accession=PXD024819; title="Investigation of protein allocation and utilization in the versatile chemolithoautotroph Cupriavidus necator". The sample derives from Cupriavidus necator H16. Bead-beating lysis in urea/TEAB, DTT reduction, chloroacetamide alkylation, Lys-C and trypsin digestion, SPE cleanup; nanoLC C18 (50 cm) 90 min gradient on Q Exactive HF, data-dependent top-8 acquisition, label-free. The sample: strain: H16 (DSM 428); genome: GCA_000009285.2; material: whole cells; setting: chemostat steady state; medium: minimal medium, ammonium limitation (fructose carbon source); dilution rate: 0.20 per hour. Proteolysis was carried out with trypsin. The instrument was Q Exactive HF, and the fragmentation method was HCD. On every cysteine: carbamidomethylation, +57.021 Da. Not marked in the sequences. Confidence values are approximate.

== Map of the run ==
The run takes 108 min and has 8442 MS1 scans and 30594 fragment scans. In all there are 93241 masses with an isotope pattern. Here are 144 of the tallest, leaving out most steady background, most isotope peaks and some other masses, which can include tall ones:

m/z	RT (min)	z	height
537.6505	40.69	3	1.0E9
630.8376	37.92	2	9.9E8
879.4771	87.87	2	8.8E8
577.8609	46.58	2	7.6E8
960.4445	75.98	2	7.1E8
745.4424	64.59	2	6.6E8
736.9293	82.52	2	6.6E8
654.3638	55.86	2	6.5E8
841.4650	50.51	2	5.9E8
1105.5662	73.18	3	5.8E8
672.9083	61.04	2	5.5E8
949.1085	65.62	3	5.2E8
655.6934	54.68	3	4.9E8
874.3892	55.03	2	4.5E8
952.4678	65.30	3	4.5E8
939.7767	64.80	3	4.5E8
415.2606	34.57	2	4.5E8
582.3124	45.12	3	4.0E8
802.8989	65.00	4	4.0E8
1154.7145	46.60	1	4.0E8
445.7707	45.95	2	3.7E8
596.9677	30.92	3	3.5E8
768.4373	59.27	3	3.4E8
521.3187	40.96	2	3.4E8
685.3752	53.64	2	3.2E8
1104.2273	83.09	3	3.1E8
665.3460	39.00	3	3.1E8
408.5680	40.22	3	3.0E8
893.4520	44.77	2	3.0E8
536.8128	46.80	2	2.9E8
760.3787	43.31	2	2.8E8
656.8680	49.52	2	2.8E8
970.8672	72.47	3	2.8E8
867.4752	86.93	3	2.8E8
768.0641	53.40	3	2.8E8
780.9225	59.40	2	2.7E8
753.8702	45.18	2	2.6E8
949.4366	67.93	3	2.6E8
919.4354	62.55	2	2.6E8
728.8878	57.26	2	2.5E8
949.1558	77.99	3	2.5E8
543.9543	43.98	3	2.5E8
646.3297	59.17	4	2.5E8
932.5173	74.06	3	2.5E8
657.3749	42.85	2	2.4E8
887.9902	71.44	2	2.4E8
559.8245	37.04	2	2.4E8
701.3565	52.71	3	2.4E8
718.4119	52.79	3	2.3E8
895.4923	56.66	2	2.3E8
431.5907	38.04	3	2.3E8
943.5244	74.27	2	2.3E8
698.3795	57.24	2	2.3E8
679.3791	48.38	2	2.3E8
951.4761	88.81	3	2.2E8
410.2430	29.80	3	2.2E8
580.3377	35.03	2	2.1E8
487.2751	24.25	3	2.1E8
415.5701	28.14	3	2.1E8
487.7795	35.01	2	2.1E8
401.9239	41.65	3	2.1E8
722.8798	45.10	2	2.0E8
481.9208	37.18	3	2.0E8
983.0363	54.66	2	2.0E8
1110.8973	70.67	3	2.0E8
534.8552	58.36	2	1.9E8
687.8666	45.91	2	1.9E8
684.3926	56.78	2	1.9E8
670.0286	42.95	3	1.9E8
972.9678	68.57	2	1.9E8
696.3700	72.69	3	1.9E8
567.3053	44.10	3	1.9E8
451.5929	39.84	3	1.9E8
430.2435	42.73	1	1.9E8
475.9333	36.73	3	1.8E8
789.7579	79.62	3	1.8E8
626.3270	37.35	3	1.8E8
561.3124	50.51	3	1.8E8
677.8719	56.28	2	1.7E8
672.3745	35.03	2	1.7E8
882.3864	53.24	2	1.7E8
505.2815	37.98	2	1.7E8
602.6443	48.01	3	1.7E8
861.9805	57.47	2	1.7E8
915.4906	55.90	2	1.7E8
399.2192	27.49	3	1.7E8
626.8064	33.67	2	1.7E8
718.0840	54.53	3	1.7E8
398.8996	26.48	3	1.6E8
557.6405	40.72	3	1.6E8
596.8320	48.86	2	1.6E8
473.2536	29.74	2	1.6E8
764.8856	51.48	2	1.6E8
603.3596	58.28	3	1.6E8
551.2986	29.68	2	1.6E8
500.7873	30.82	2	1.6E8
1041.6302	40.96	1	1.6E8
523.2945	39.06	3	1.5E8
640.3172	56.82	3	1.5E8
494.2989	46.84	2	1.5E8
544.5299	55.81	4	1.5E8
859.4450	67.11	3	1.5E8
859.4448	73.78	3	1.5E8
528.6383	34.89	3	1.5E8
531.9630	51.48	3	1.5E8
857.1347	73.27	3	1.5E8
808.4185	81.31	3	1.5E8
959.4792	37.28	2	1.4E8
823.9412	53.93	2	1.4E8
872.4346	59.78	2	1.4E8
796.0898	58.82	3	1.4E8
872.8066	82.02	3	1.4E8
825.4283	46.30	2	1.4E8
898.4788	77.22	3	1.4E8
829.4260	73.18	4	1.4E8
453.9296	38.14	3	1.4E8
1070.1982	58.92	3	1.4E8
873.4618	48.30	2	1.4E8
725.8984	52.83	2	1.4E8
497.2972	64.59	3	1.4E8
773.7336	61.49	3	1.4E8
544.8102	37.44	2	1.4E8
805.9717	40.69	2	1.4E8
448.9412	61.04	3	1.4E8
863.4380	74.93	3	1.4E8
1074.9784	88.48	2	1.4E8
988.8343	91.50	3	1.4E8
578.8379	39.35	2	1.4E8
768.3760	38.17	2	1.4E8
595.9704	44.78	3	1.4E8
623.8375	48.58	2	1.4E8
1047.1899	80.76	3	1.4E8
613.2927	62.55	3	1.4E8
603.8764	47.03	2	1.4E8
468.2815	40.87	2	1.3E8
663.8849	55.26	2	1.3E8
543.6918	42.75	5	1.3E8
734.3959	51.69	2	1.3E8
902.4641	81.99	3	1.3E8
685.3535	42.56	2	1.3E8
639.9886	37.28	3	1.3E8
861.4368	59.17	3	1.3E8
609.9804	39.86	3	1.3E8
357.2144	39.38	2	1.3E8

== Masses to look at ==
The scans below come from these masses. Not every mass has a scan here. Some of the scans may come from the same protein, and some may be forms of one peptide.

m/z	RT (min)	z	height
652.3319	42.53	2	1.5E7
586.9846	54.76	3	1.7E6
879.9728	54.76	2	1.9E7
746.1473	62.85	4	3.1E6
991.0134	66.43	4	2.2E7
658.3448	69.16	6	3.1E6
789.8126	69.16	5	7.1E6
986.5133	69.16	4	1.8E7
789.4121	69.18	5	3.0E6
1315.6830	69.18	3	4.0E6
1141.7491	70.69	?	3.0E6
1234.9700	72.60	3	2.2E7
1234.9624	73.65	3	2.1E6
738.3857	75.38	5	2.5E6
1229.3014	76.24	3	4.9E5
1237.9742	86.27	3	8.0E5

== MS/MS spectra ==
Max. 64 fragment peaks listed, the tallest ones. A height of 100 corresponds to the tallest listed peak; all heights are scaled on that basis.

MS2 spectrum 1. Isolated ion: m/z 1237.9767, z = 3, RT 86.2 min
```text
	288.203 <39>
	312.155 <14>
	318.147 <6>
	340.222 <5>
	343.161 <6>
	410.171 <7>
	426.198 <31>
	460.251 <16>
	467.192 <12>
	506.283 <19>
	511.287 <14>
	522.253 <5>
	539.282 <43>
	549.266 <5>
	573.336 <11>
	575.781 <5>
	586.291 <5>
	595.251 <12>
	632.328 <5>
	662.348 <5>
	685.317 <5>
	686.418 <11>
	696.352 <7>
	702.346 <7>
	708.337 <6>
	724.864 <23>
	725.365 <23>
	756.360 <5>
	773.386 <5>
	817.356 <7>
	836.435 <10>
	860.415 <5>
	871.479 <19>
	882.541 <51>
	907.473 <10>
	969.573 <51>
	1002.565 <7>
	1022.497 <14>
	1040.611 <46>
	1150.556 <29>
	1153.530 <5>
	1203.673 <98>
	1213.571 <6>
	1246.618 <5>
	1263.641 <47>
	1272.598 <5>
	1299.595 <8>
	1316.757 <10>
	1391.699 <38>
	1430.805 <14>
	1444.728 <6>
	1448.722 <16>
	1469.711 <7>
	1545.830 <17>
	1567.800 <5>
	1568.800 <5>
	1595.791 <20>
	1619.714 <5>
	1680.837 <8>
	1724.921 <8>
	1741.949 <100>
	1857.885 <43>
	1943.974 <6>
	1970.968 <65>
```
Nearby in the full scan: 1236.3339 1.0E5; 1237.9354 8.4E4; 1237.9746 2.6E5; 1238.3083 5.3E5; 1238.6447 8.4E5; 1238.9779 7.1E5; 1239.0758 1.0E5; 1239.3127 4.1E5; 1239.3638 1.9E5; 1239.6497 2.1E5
Likeliest peptide: (+26)-VLTMDLHADQIQGFFDIPVDNIYASPVLLGDLR
Assignment confidence: weak
Protein: Ribose-phosphate pyrophosphokinase (prsA, Q0KEP8), if the peptide is right
Peak assignments: 1741.949 = y16+, 1203.673 = y11+, 1970.968 = b17+, 969.573 = y9+, 882.541 = y8+, 1263.641 = b11+, 1040.611 = y10+, 539.282 = int PVDNI, 1857.885 = b16+, 288.203 = y2+, 1391.699 = b12+, 426.198 = int PVDN, 1150.556 = b10+, 725.365 = b13++ isotope, 724.864 = b13++, 1595.791 = b14+, 871.479 = y16++, 1545.830 = y14+, 460.251 = y4+, 1448.722 = b13+, 1430.805 = y13+, 1022.497 = b9+, 312.155 = int PVD, 467.192 = int GFFD, 573.336 = y5+, 686.418 = y6+, 907.473 = b8+, 836.435 = b7+, 1316.757 = y12+, 1724.921 = y16-NH3+, 696.352 = b12++, 410.171 = int FFD, 702.346 = int PVDNIY, 343.161 = int DNI, 586.291 = b5+, 1568.800 = a14+ isotope, 575.781 = b10++, 340.222 = b3+, 632.328 = b11++, 1567.800 = a14+, 1246.618 = b11-NH3+

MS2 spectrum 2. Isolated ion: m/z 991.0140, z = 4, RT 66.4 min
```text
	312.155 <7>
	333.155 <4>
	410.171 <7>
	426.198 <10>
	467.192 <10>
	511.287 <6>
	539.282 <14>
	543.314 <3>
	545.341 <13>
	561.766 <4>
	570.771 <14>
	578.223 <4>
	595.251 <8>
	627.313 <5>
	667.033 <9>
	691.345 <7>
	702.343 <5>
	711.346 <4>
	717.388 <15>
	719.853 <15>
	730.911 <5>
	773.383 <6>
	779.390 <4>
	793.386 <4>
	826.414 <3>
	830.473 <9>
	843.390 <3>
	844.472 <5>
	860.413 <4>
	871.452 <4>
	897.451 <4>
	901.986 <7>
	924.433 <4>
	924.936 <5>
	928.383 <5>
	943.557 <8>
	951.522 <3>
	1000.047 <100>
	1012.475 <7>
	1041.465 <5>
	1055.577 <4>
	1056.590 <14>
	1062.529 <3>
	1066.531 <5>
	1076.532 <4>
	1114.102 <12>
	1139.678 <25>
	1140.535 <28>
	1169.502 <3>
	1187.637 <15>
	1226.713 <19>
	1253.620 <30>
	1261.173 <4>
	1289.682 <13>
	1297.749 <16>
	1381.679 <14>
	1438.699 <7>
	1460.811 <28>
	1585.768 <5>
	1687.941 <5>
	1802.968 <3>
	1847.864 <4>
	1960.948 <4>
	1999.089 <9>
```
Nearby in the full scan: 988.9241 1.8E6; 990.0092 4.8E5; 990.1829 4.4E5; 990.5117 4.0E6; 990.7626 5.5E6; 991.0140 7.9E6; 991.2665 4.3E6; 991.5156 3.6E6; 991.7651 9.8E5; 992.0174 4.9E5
Likeliest peptide: VLTM(ox)DLHADQIQGFFDIPVDNIYASPVLLGDLREK at M+2
Assignment confidence: very strong
Protein: Ribose-phosphate pyrophosphokinase (prsA, Q0KEP8)
Peak assignments: 1000.047 = y18++, 1253.620 = b11+, 1460.811 = y13+, 1140.535 = b10+, 1139.678 = y10+, 1226.713 = y11+, 1297.749 = y12+, 719.853 = b13++, 1187.637 = y21++, 717.388 = y6+, 1381.679 = b12+, 1056.590 = y19++, 539.282 = int PVDNI, 570.771 = b10++, 545.341 = y4+, 1289.682 = y23++, 1114.102 = y20++, 467.192 = int GFFD, 426.198 = int PVDN, 830.473 = y7+, 667.033 = y18+++, 1999.089 = y18+, 943.557 = y8+, 901.986 = y16++, 410.171 = int FFD, 1012.475 = b9+, 691.345 = b12++, 1438.699 = b13+, 312.155 = int PVD, 924.936 = b16++ isotope, 1687.941 = y15+, 844.472 = y15++, 627.313 = b11++, 702.343 = int PVDNIY, 730.911 = y13++, 1585.768 = b14+, 897.451 = b8+, 793.386 = b14++, 1960.948 = b17+, 1847.864 = b16+, 333.155 = int QGF, 561.766 = b10-H2O++, 924.433 = b16++, 711.346 = b13-NH3++, 1261.173 = y22++, 1076.532 = b10-CH4SO+, 951.522 = y17++, 826.414 = b7+, 1802.968 = y16+

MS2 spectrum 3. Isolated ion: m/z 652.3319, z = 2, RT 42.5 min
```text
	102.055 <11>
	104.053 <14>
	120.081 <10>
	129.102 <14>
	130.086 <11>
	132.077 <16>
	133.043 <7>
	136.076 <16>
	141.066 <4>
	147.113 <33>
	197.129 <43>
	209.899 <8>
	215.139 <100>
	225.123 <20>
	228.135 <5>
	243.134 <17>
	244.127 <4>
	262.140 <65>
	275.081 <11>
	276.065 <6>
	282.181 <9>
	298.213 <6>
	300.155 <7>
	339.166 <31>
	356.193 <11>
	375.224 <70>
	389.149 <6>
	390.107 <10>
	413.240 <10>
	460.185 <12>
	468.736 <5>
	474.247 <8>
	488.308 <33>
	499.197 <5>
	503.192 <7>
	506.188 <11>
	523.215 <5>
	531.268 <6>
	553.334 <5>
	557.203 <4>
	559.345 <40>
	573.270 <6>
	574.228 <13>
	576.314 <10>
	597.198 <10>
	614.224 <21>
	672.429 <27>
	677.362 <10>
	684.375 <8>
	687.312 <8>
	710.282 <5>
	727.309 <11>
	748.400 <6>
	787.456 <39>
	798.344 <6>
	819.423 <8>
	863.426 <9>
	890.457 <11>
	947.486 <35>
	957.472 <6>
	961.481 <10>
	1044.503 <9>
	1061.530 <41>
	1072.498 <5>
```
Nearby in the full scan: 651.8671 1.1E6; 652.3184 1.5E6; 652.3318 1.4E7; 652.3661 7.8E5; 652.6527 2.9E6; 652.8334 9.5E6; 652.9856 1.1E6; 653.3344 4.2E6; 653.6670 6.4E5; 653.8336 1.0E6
Likeliest peptide: ELNCDLAIIDK
Assignment confidence: very strong
Protein: Ribose-phosphate pyrophosphokinase (prsA, Q0KEP8)
Peak assignments: 215.139 = a2+, 375.224 = y3+, 262.140 = y2+, 1061.530 = y9+, 559.345 = y5+, 787.456 = y7+, 947.486 = y8+, 488.308 = y4+, 147.113 = y1+, 339.166 = b3-H2O+, 672.429 = y6+, 614.224 = b5-H2O+, 225.123 = b2-H2O+, 243.134 = b2+, 129.102 = y1-H2O+, 460.185 = int CDLA, 275.081 = int NC, 727.309 = b6-H2O+, 102.055 = a1+, 130.086 = y1-NH3+, 390.107 = int NCD, 413.240 = int DLAI, 1044.503 = y9-NH3+, 474.247 = y8++, 133.043 = immonium C(cam), 300.155 = int DLA, 503.192 = int LNCD, 798.344 = b7-H2O+, 389.149 = int CDL, 276.065 = int CD, 298.213 = int LAI, 531.268 = y9++, 499.197 = b4-H2O+, 228.135 = int LN, 244.127 = y2-H2O+
Likely co-fragmented peptide: KPDVIMYGGMDATGGPFAK (3+), giving 553.334 = b5+, 576.314 = y6+, 677.362 = y7+, 684.375 = b6+, 748.400 = y8+, 863.426 = y9+, 961.481 = b9+

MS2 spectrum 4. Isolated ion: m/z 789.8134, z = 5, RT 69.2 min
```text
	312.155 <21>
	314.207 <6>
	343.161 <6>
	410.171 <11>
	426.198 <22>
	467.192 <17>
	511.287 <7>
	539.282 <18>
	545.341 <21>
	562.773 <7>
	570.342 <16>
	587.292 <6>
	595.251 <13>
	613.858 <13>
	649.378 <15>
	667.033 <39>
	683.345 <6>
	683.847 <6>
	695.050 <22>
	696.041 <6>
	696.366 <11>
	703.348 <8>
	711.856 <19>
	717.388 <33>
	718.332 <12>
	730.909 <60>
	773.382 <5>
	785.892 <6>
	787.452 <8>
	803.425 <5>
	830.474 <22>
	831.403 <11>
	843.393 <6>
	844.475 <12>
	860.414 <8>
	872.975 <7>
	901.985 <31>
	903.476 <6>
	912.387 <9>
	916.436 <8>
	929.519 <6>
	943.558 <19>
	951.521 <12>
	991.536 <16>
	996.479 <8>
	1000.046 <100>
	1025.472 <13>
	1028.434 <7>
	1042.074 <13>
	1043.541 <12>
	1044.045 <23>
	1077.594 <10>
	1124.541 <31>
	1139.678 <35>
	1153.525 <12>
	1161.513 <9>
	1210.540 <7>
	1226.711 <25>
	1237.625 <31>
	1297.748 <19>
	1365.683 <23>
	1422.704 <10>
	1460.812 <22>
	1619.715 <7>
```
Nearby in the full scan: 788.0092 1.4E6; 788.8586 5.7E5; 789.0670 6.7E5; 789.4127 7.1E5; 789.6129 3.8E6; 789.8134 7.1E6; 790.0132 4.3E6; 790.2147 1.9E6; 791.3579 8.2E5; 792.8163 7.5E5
Likeliest peptide: VLTMDLHADQIQGFFDIPVDNIYASPVLLGDLREK at M+2
Assignment confidence: very strong
Protein: Ribose-phosphate pyrophosphokinase (prsA, Q0KEP8)
Peak assignments: 1000.046 = y18++, 730.909 = y13++, 667.033 = y18+++, 1139.678 = y10+, 717.388 = y6+, 1237.625 = b11+, 1124.541 = b10+, 901.985 = y16++, 1226.711 = y11+, 1365.683 = b12+, 1460.812 = y13+, 426.198 = int PVDN, 830.474 = y7+, 545.341 = y4+, 312.155 = int PVD, 711.856 = b13++, 943.558 = y8+, 1297.748 = y12+, 539.282 = int PVDNI, 467.192 = int GFFD, 991.536 = y18-NH3++, 570.342 = y10++, 649.378 = y12++, 613.858 = y11++, 844.475 = y15++, 951.521 = y17++, 410.171 = int FFD, 1422.704 = b13+, 996.479 = b9+, 916.436 = b16++, 703.348 = b13-NH3++, 787.452 = y14++, 562.773 = b10++, 683.847 = b12++ isotope, 683.345 = b12++, 314.207 = b3+, 343.161 = int DNI

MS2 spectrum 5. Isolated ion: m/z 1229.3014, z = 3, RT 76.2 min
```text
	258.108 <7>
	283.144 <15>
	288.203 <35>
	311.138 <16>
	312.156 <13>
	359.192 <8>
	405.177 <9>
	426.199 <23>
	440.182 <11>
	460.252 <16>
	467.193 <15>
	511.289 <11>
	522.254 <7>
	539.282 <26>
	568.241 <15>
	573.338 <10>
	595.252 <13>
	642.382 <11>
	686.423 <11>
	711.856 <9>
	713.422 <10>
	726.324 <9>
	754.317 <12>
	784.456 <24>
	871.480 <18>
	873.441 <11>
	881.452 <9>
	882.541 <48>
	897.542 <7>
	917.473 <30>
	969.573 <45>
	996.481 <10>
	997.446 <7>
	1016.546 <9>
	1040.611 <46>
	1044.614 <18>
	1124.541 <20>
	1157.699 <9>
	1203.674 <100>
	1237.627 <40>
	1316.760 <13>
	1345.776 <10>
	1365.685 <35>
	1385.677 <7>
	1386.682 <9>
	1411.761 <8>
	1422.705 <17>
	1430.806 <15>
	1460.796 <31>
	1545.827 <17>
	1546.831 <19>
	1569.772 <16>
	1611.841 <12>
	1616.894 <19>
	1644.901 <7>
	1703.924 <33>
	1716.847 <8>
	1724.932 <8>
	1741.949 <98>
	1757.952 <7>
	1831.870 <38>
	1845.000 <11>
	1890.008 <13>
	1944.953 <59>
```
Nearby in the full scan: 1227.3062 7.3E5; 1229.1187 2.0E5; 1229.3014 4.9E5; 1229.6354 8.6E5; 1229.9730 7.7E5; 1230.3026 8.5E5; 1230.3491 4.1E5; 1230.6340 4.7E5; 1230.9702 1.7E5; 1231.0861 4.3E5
Likeliest peptide: VLTMDLHADQIQGFFDIPVDNIYASPVLLGDLR
Assignment confidence: very strong
Protein: Ribose-phosphate pyrophosphokinase (prsA, Q0KEP8)
Peak assignments: 1203.674 = y11+, 1741.949 = y16+, 1944.953 = b17+, 882.541 = y8+, 1040.611 = y10+, 969.573 = y9+, 1237.627 = b11+, 1831.870 = b16+, 1365.685 = b12+, 288.203 = y2+, 539.282 = int PVDNI, 426.199 = int PVDN, 1124.541 = b10+, 1546.831 = y14+ isotope, 871.480 = y16++, 1422.705 = b13+, 1545.827 = y14+, 1569.772 = b14+, 460.252 = y4+, 467.193 = int GFFD, 1430.806 = y13+, 1316.760 = y12+, 312.156 = int PVD, 686.423 = y6+, 573.338 = y5+, 996.481 = b9+, 881.452 = b8+, 711.856 = b13++, 1724.932 = y16-NH3+, 1716.847 = b15+, 1644.901 = y15+

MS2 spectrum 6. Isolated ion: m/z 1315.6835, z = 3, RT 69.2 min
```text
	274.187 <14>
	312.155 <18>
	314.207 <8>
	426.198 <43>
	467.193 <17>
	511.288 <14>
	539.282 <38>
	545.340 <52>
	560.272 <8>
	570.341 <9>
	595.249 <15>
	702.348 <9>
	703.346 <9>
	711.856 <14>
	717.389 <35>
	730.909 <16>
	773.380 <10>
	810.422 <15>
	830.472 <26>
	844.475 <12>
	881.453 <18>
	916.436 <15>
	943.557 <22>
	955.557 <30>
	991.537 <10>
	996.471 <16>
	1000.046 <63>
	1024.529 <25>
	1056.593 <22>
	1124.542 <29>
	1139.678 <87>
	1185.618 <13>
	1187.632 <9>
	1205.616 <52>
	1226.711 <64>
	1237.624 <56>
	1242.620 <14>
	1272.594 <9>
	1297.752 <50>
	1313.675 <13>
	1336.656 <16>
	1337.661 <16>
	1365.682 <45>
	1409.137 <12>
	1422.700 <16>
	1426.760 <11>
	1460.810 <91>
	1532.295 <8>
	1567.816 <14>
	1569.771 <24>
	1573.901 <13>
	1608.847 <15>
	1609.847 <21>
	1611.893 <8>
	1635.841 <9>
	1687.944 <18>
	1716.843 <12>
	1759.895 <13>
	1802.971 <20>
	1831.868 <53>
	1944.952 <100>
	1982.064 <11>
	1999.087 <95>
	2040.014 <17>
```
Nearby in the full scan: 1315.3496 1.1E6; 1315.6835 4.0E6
Likeliest peptide: VLTMDLHADQIQGFFDIPVDNIYASPVLLGDLREK at M+2
Assignment confidence: very strong
Protein: Ribose-phosphate pyrophosphokinase (prsA, Q0KEP8)
Peak assignments: 1944.952 = b17+, 1999.087 = y18+, 1460.810 = y13+, 1139.678 = y10+, 1226.711 = y11+, 1000.046 = y18++, 1237.624 = b11+, 1831.868 = b16+, 545.340 = y4+, 1297.752 = y12+, 1365.682 = b12+, 426.198 = int PVDN, 539.282 = int PVDNI, 717.389 = y6+, 1124.542 = b10+, 830.472 = y7+, 1569.771 = b14+, 943.557 = y8+, 1056.593 = y19++, 1802.971 = y16+, 1687.944 = y15+, 312.155 = int PVD, 881.453 = b8+, 467.193 = int GFFD, 1422.700 = b13+, 730.909 = y13++, 810.422 = b7+, 916.436 = b16++, 711.856 = b13++, 1573.901 = y14+, 844.475 = y15++, 1716.843 = b15+, 1982.064 = y18-NH3+, 991.537 = y18-NH3++, 570.341 = y10++, 1635.841 = y29++, 703.346 = b13-NH3++, 1187.632 = y21++, 702.348 = int PVDNIY, 314.207 = b3+, 560.272 = b5+

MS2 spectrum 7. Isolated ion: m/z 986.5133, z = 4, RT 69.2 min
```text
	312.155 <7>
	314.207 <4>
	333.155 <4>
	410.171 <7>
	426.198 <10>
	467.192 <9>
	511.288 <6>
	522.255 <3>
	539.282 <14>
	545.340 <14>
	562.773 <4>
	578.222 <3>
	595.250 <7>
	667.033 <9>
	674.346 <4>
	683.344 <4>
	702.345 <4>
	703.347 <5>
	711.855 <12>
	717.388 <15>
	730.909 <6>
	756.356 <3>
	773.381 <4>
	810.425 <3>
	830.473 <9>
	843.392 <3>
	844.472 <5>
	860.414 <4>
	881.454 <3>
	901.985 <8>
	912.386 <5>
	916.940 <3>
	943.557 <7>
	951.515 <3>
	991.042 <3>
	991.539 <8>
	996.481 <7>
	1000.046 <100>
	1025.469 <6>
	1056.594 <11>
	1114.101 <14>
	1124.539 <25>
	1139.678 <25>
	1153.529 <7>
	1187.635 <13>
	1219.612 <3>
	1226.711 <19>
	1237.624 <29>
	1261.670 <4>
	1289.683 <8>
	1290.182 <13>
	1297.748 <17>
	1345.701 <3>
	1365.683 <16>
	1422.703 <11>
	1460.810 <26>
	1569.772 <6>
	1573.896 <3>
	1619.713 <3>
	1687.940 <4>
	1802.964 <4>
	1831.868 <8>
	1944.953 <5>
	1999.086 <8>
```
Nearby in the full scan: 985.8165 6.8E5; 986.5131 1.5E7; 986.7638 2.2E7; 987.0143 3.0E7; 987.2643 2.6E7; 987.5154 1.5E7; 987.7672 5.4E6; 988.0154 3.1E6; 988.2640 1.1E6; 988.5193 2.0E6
Against scan 5, this peptide measures about 257.14 Da heavier. Shared peaks include that scan's b10+, b11+, b12+, b13+, b13++, b14+, b16+ and b17+. Moved by the same mass: scan 5's y2+ to 545.340 (y4+ here), y4+ to 717.388 (y6+ here), y5+ to 830.473 (y7+ here), y6+ to 943.557 (y8+ here), y8+ to 1139.678 (y10+ here).
Likeliest peptide: VLTMDLHADQIQGFFDIPVDNIYASPVLLGDLREK
Assignment confidence: very strong
Protein: Ribose-phosphate pyrophosphokinase (prsA, Q0KEP8)
Peak assignments: 1000.046 = y18++, 1237.624 = b11+, 1460.810 = y13+, 1124.539 = b10+, 1139.678 = y10+, 1226.711 = y11+, 1297.748 = y12+, 1365.683 = b12+, 717.388 = y6+, 539.282 = int PVDNI, 1114.101 = y20++, 545.340 = y4+, 1290.182 = y23++ isotope, 1187.635 = y21++, 711.855 = b13++, 1422.703 = b13+, 1056.594 = y19++, 426.198 = int PVDN, 467.192 = int GFFD, 667.033 = y18+++, 830.473 = y7+, 991.539 = y18-NH3++, 901.985 = y16++, 1999.086 = y18+, 1831.868 = b16+, 1289.683 = y23++, 943.557 = y8+, 996.481 = b9+, 312.155 = int PVD, 410.171 = int FFD, 1569.772 = b14+, 730.909 = y13++, 1944.953 = b17+, 844.472 = y15++, 703.347 = b13-NH3++, 1687.940 = y15+, 683.344 = b12++, 562.773 = b10++, 702.345 = int PVDNIY, 314.207 = b3+, 1802.964 = y16+, 674.346 = b12-H2O++, 333.155 = int QGF, 991.042 = y18-H2O++, 951.515 = y17++, 881.454 = b8+, 810.425 = b7+, 1573.896 = y14+, 1219.612 = b11-H2O+

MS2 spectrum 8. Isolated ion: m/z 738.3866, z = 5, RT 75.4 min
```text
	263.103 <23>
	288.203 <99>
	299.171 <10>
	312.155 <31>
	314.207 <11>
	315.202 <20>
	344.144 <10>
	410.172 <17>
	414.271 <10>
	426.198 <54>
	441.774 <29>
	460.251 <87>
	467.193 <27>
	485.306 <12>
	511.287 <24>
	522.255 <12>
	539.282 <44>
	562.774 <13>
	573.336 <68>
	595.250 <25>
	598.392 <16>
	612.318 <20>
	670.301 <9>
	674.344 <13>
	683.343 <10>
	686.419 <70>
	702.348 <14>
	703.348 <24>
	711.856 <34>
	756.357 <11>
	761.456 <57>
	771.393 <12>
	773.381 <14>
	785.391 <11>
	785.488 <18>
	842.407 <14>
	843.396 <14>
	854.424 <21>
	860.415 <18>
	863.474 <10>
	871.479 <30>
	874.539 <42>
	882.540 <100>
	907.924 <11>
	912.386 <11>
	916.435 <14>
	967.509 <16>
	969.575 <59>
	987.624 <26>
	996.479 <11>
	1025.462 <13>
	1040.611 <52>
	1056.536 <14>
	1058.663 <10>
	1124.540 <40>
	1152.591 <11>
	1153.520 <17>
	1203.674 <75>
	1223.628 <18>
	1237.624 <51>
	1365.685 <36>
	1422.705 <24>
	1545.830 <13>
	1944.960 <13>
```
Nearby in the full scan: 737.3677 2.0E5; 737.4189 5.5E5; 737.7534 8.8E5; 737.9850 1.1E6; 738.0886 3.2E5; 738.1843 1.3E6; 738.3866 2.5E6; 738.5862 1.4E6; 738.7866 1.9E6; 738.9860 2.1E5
Likeliest peptide: VLTMDLHADQIQGFFDIPVDNIYASPVLLGDLR at M+2
Assignment confidence: very strong
Protein: Ribose-phosphate pyrophosphokinase (prsA, Q0KEP8)
Peak assignments: 882.540 = y8+, 288.203 = y2+, 460.251 = y4+, 1203.674 = y11+, 686.419 = y6+, 573.336 = y5+, 969.575 = y9+, 426.198 = int PVDN, 1040.611 = y10+, 1237.624 = b11+, 539.282 = int PVDNI, 1124.540 = b10+, 1365.685 = b12+, 711.856 = b13++, 312.155 = int PVD, 871.479 = y16++, 441.774 = y8++, 467.193 = int GFFD, 1422.705 = b13+, 703.348 = b13-NH3++, 263.103 = int FD, 785.488 = y7+, 410.172 = int FFD, 916.435 = b16++, 702.348 = int PVDNIY, 1545.830 = y14+, 1944.960 = b17+, 674.344 = b12-H2O++, 562.774 = b10++, 907.924 = b16-NH3++, 996.479 = b9+, 314.207 = b3+, 785.391 = b14++, 1152.591 = y21-NH3++, 683.343 = b12++, 299.171 = int IQG

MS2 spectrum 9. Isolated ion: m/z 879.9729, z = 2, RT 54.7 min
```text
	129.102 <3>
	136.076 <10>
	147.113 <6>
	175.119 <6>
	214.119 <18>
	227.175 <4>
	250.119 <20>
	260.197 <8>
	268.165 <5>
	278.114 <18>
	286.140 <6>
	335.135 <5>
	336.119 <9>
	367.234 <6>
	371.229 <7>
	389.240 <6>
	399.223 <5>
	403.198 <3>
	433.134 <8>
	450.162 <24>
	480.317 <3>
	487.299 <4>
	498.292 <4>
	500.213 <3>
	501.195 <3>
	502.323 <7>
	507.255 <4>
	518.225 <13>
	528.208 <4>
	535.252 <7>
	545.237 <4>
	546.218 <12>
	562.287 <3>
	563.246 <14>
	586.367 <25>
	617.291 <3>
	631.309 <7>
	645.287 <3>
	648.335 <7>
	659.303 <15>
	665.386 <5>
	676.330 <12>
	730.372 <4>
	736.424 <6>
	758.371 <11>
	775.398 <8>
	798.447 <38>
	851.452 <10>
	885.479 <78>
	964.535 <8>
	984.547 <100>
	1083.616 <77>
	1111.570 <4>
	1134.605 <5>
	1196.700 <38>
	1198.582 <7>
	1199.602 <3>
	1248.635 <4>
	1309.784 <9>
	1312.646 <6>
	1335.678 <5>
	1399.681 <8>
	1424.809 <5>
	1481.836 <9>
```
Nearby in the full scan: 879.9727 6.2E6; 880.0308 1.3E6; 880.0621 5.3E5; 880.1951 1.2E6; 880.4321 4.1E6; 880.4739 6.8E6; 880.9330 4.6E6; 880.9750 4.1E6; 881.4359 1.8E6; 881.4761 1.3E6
Likeliest peptide: NYGDLLVVSPDVGGVVR
Assignment confidence: very strong
Protein: Ribose-phosphate pyrophosphokinase (prsA, Q0KEP8)
Peak assignments: 984.547 = y10+, 885.479 = y9+, 1083.616 = y11+, 798.447 = y8+, 1196.700 = y12+, 586.367 = y6+, 450.162 = b4+, 250.119 = a2+, 278.114 = b2+, 659.303 = b6-NH3+, 563.246 = b5+, 676.330 = b6+, 546.218 = b5-NH3+, 758.371 = b7-NH3+, 136.076 = immonium Y, 1309.784 = y13+, 1481.836 = y15+, 336.119 = int YGD, 775.398 = b7+, 433.134 = b4-NH3+, 535.252 = a5+, 648.335 = a6+, 175.119 = y1+, 1312.646 = b13-NH3+, 286.140 = int GDL, 399.223 = int GDLL, 1424.809 = y14+, 335.135 = b3+, 227.175 = int LL, 487.299 = y5+, 545.237 = b5-H2O+
Likely co-fragmented peptide: GGVFSNSM(ox)IDAYIELK (2+), giving 147.113 = y1+, 214.119 = b3+, 260.197 = y2+, 389.240 = y3+, 502.323 = y4+, 665.386 = y5+, 736.424 = y6+, 851.452 = y7+, 964.535 = y8+, 1111.570 = y9+, 1399.681 = y12+

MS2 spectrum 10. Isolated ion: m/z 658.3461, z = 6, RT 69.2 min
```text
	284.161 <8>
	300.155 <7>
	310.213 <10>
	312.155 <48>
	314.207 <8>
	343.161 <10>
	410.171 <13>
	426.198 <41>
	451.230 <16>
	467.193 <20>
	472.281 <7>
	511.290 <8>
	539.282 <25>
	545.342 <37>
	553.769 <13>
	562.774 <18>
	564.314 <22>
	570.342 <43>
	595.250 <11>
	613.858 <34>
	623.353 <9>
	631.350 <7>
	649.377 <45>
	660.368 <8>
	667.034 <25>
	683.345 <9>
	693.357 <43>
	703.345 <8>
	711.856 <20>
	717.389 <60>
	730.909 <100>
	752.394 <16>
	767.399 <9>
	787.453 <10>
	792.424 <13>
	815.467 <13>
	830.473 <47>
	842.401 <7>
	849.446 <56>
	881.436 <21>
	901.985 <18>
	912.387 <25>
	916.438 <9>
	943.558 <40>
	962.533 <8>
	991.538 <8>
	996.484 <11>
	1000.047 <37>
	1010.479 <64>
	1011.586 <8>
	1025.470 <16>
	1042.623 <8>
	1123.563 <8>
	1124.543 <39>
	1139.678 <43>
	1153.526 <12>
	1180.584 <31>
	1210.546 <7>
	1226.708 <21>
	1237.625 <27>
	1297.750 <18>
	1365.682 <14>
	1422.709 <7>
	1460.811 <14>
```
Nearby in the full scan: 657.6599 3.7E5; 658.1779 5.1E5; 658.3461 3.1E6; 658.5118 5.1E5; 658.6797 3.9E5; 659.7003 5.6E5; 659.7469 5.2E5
Likeliest peptide: VLTMDLHADQIQGFFDIPVDNIYASPVLLGDLREK at M+2
Assignment confidence: very strong
Protein: Ribose-phosphate pyrophosphokinase (prsA, Q0KEP8)
Peak assignments: 730.909 = y13++, 717.389 = y6+, 312.155 = int PVD, 830.473 = y7+, 649.377 = y12++, 570.342 = y10++, 1139.678 = y10+, 426.198 = int PVDN, 943.558 = y8+, 1124.543 = b10+, 1000.047 = y18++, 545.342 = y4+, 613.858 = y11++, 1237.625 = b11+, 539.282 = int PVDNI, 667.034 = y18+++, 1226.708 = y11+, 711.856 = b13++, 467.193 = int GFFD, 562.774 = b10++, 901.985 = y16++, 1297.750 = y12+, 1365.682 = b12+, 1460.811 = y13+, 553.769 = b10-H2O++, 410.171 = int FFD, 996.484 = b9+, 310.213 = int IPV, 787.453 = y14++, 343.161 = int DNI, 683.345 = b12++, 916.438 = b16++, 703.345 = b13-NH3++, 991.538 = y18-NH3++, 660.368 = y5+, 314.207 = b3+, 1042.623 = y9+, 284.161 = int SPV, 472.281 = y8++, 1422.709 = b13+

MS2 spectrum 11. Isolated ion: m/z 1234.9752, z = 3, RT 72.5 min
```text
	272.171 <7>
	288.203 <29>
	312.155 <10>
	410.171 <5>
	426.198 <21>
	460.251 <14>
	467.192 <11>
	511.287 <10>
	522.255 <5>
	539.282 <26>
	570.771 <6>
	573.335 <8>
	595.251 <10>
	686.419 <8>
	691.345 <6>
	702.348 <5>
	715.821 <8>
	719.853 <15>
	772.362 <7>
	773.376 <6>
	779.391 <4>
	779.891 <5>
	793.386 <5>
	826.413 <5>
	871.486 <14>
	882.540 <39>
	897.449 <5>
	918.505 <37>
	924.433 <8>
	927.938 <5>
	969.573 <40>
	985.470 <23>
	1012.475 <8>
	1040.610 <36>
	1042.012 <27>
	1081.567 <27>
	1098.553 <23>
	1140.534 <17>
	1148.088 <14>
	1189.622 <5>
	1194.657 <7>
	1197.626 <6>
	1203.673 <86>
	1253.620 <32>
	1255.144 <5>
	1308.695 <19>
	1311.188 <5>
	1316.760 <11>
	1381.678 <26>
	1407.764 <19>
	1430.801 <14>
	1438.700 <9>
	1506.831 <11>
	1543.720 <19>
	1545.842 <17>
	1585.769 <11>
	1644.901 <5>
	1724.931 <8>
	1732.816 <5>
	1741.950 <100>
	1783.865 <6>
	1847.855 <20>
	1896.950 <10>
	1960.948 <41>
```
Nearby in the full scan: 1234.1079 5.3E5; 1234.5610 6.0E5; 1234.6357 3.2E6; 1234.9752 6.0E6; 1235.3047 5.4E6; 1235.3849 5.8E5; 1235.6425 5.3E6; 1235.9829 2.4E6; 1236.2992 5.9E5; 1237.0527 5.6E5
Likeliest peptide: VLTM(ox)DLHADQIQGFFDIPVDNIYASPVLLGDLR at M+1
Assignment confidence: strong
Protein: Ribose-phosphate pyrophosphokinase (prsA, Q0KEP8)
Peak assignments: 1741.950 = y16+, 1203.673 = y11+, 1960.948 = b17+, 969.573 = y9+, 882.540 = y8+, 1040.610 = y10+, 1253.620 = b11+, 288.203 = y2+, 539.282 = int PVDNI, 1381.678 = b12+, 426.198 = int PVDN, 1847.855 = b16+, 1140.534 = b10+, 719.853 = b13++, 871.486 = y16++, 1430.801 = y13+, 460.251 = y4+, 1585.769 = b14+, 467.192 = int GFFD, 1316.760 = y12+, 1896.950 = b17-CH4SO+, 312.155 = int PVD, 1438.700 = b13+, 1724.931 = y16-NH3+, 573.335 = y5+, 1012.475 = b9+, 924.433 = b16++, 686.419 = y6+, 691.345 = b12++, 1783.865 = b16-CH4SO+, 570.771 = b10++, 410.171 = int FFD, 702.348 = int PVDNIY, 1644.901 = y15+, 897.449 = b8+, 1189.622 = b11-CH4SO+, 793.386 = b14++, 826.413 = b7+

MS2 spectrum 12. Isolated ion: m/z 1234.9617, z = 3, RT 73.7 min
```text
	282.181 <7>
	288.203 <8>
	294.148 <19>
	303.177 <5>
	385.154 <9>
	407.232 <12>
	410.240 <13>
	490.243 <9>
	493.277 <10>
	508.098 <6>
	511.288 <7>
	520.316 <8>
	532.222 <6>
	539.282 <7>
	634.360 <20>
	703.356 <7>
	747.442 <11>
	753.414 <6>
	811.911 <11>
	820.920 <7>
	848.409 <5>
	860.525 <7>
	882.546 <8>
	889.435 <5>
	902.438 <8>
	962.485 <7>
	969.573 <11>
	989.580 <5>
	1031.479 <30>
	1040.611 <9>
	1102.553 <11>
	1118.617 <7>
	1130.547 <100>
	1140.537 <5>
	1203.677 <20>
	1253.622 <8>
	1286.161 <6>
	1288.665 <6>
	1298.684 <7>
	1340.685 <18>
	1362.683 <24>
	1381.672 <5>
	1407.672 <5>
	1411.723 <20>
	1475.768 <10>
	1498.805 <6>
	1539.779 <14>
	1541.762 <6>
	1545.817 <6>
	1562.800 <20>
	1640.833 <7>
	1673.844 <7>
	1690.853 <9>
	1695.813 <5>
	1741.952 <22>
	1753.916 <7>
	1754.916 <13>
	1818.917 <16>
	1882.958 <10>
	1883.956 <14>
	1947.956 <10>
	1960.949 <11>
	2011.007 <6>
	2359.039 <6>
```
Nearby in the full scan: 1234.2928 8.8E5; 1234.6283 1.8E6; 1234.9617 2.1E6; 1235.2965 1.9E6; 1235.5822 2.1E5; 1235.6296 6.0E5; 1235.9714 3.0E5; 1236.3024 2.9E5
Likeliest peptide: VLTM(ox)DLHADQIQGFFDIPVDNIYASPVLLGDLR at M+1
Assignment confidence: weak
Lower-ranked matches: VLTM(ox)DLHADQIQGFFDIPVDN(deam)IYASPVLLGDLR (very weak); VLTM(ox)DLHADQIQ(deam)GFFDIPVDNIYASPVLLGDLR (very weak)
Protein: Ribose-phosphate pyrophosphokinase (prsA, Q0KEP8), if the peptide is right
Peak assignments for the leading candidate: 1741.952 = y16+, 1203.677 = y11+, 969.573 = y9+, 1960.949 = b17+, 1040.611 = y10+, 882.546 = y8+, 1253.622 = b11+, 288.203 = y2+, 1545.817 = y14+, 1381.672 = b12+, 1140.537 = b10+

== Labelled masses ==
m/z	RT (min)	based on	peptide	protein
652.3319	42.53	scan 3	ELNCDLAIIDK	prsA
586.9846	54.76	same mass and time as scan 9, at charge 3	NYGDLLVVSPDVGGVVR	prsA
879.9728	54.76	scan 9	NYGDLLVVSPDVGGVVR	prsA
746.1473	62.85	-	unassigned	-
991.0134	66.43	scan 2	VLTM(ox)DLHADQIQGFFDIPVDNIYASPVLLGDLREK at M+2	prsA
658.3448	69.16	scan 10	VLTMDLHADQIQGFFDIPVDNIYASPVLLGDLREK at M+2	prsA
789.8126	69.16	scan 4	VLTMDLHADQIQGFFDIPVDNIYASPVLLGDLREK at M+2	prsA
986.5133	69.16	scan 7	VLTMDLHADQIQGFFDIPVDNIYASPVLLGDLREK	prsA
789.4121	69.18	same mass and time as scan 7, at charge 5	VLTMDLHADQIQGFFDIPVDNIYASPVLLGDLREK	prsA
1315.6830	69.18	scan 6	VLTMDLHADQIQGFFDIPVDNIYASPVLLGDLREK at M+2	prsA
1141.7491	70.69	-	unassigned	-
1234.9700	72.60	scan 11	VLTM(ox)DLHADQIQGFFDIPVDNIYASPVLLGDLR at M+1	prsA
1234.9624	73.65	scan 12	VLTM(ox)DLHADQIQGFFDIPVDNIYASPVLLGDLR at M+1 (only a guess)	prsA, if the peptide is right
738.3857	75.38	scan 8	VLTMDLHADQIQGFFDIPVDNIYASPVLLGDLR at M+2	prsA
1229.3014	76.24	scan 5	VLTMDLHADQIQGFFDIPVDNIYASPVLLGDLR	prsA
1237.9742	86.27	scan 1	(+26)-VLTMDLHADQIQGFFDIPVDNIYASPVLLGDLR (only a guess)	prsA, if the peptide is right

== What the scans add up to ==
- Scans 2, 3, 4, 5, 6, 7, 8, 9, 10 and 11: 4 peptides of Ribose-phosphate pyrophosphokinase (prsA, Q0KEP8). These scans cover residues 127-178 and 185-195 of its 317 residues. Scans 1 and 12 may belong here too.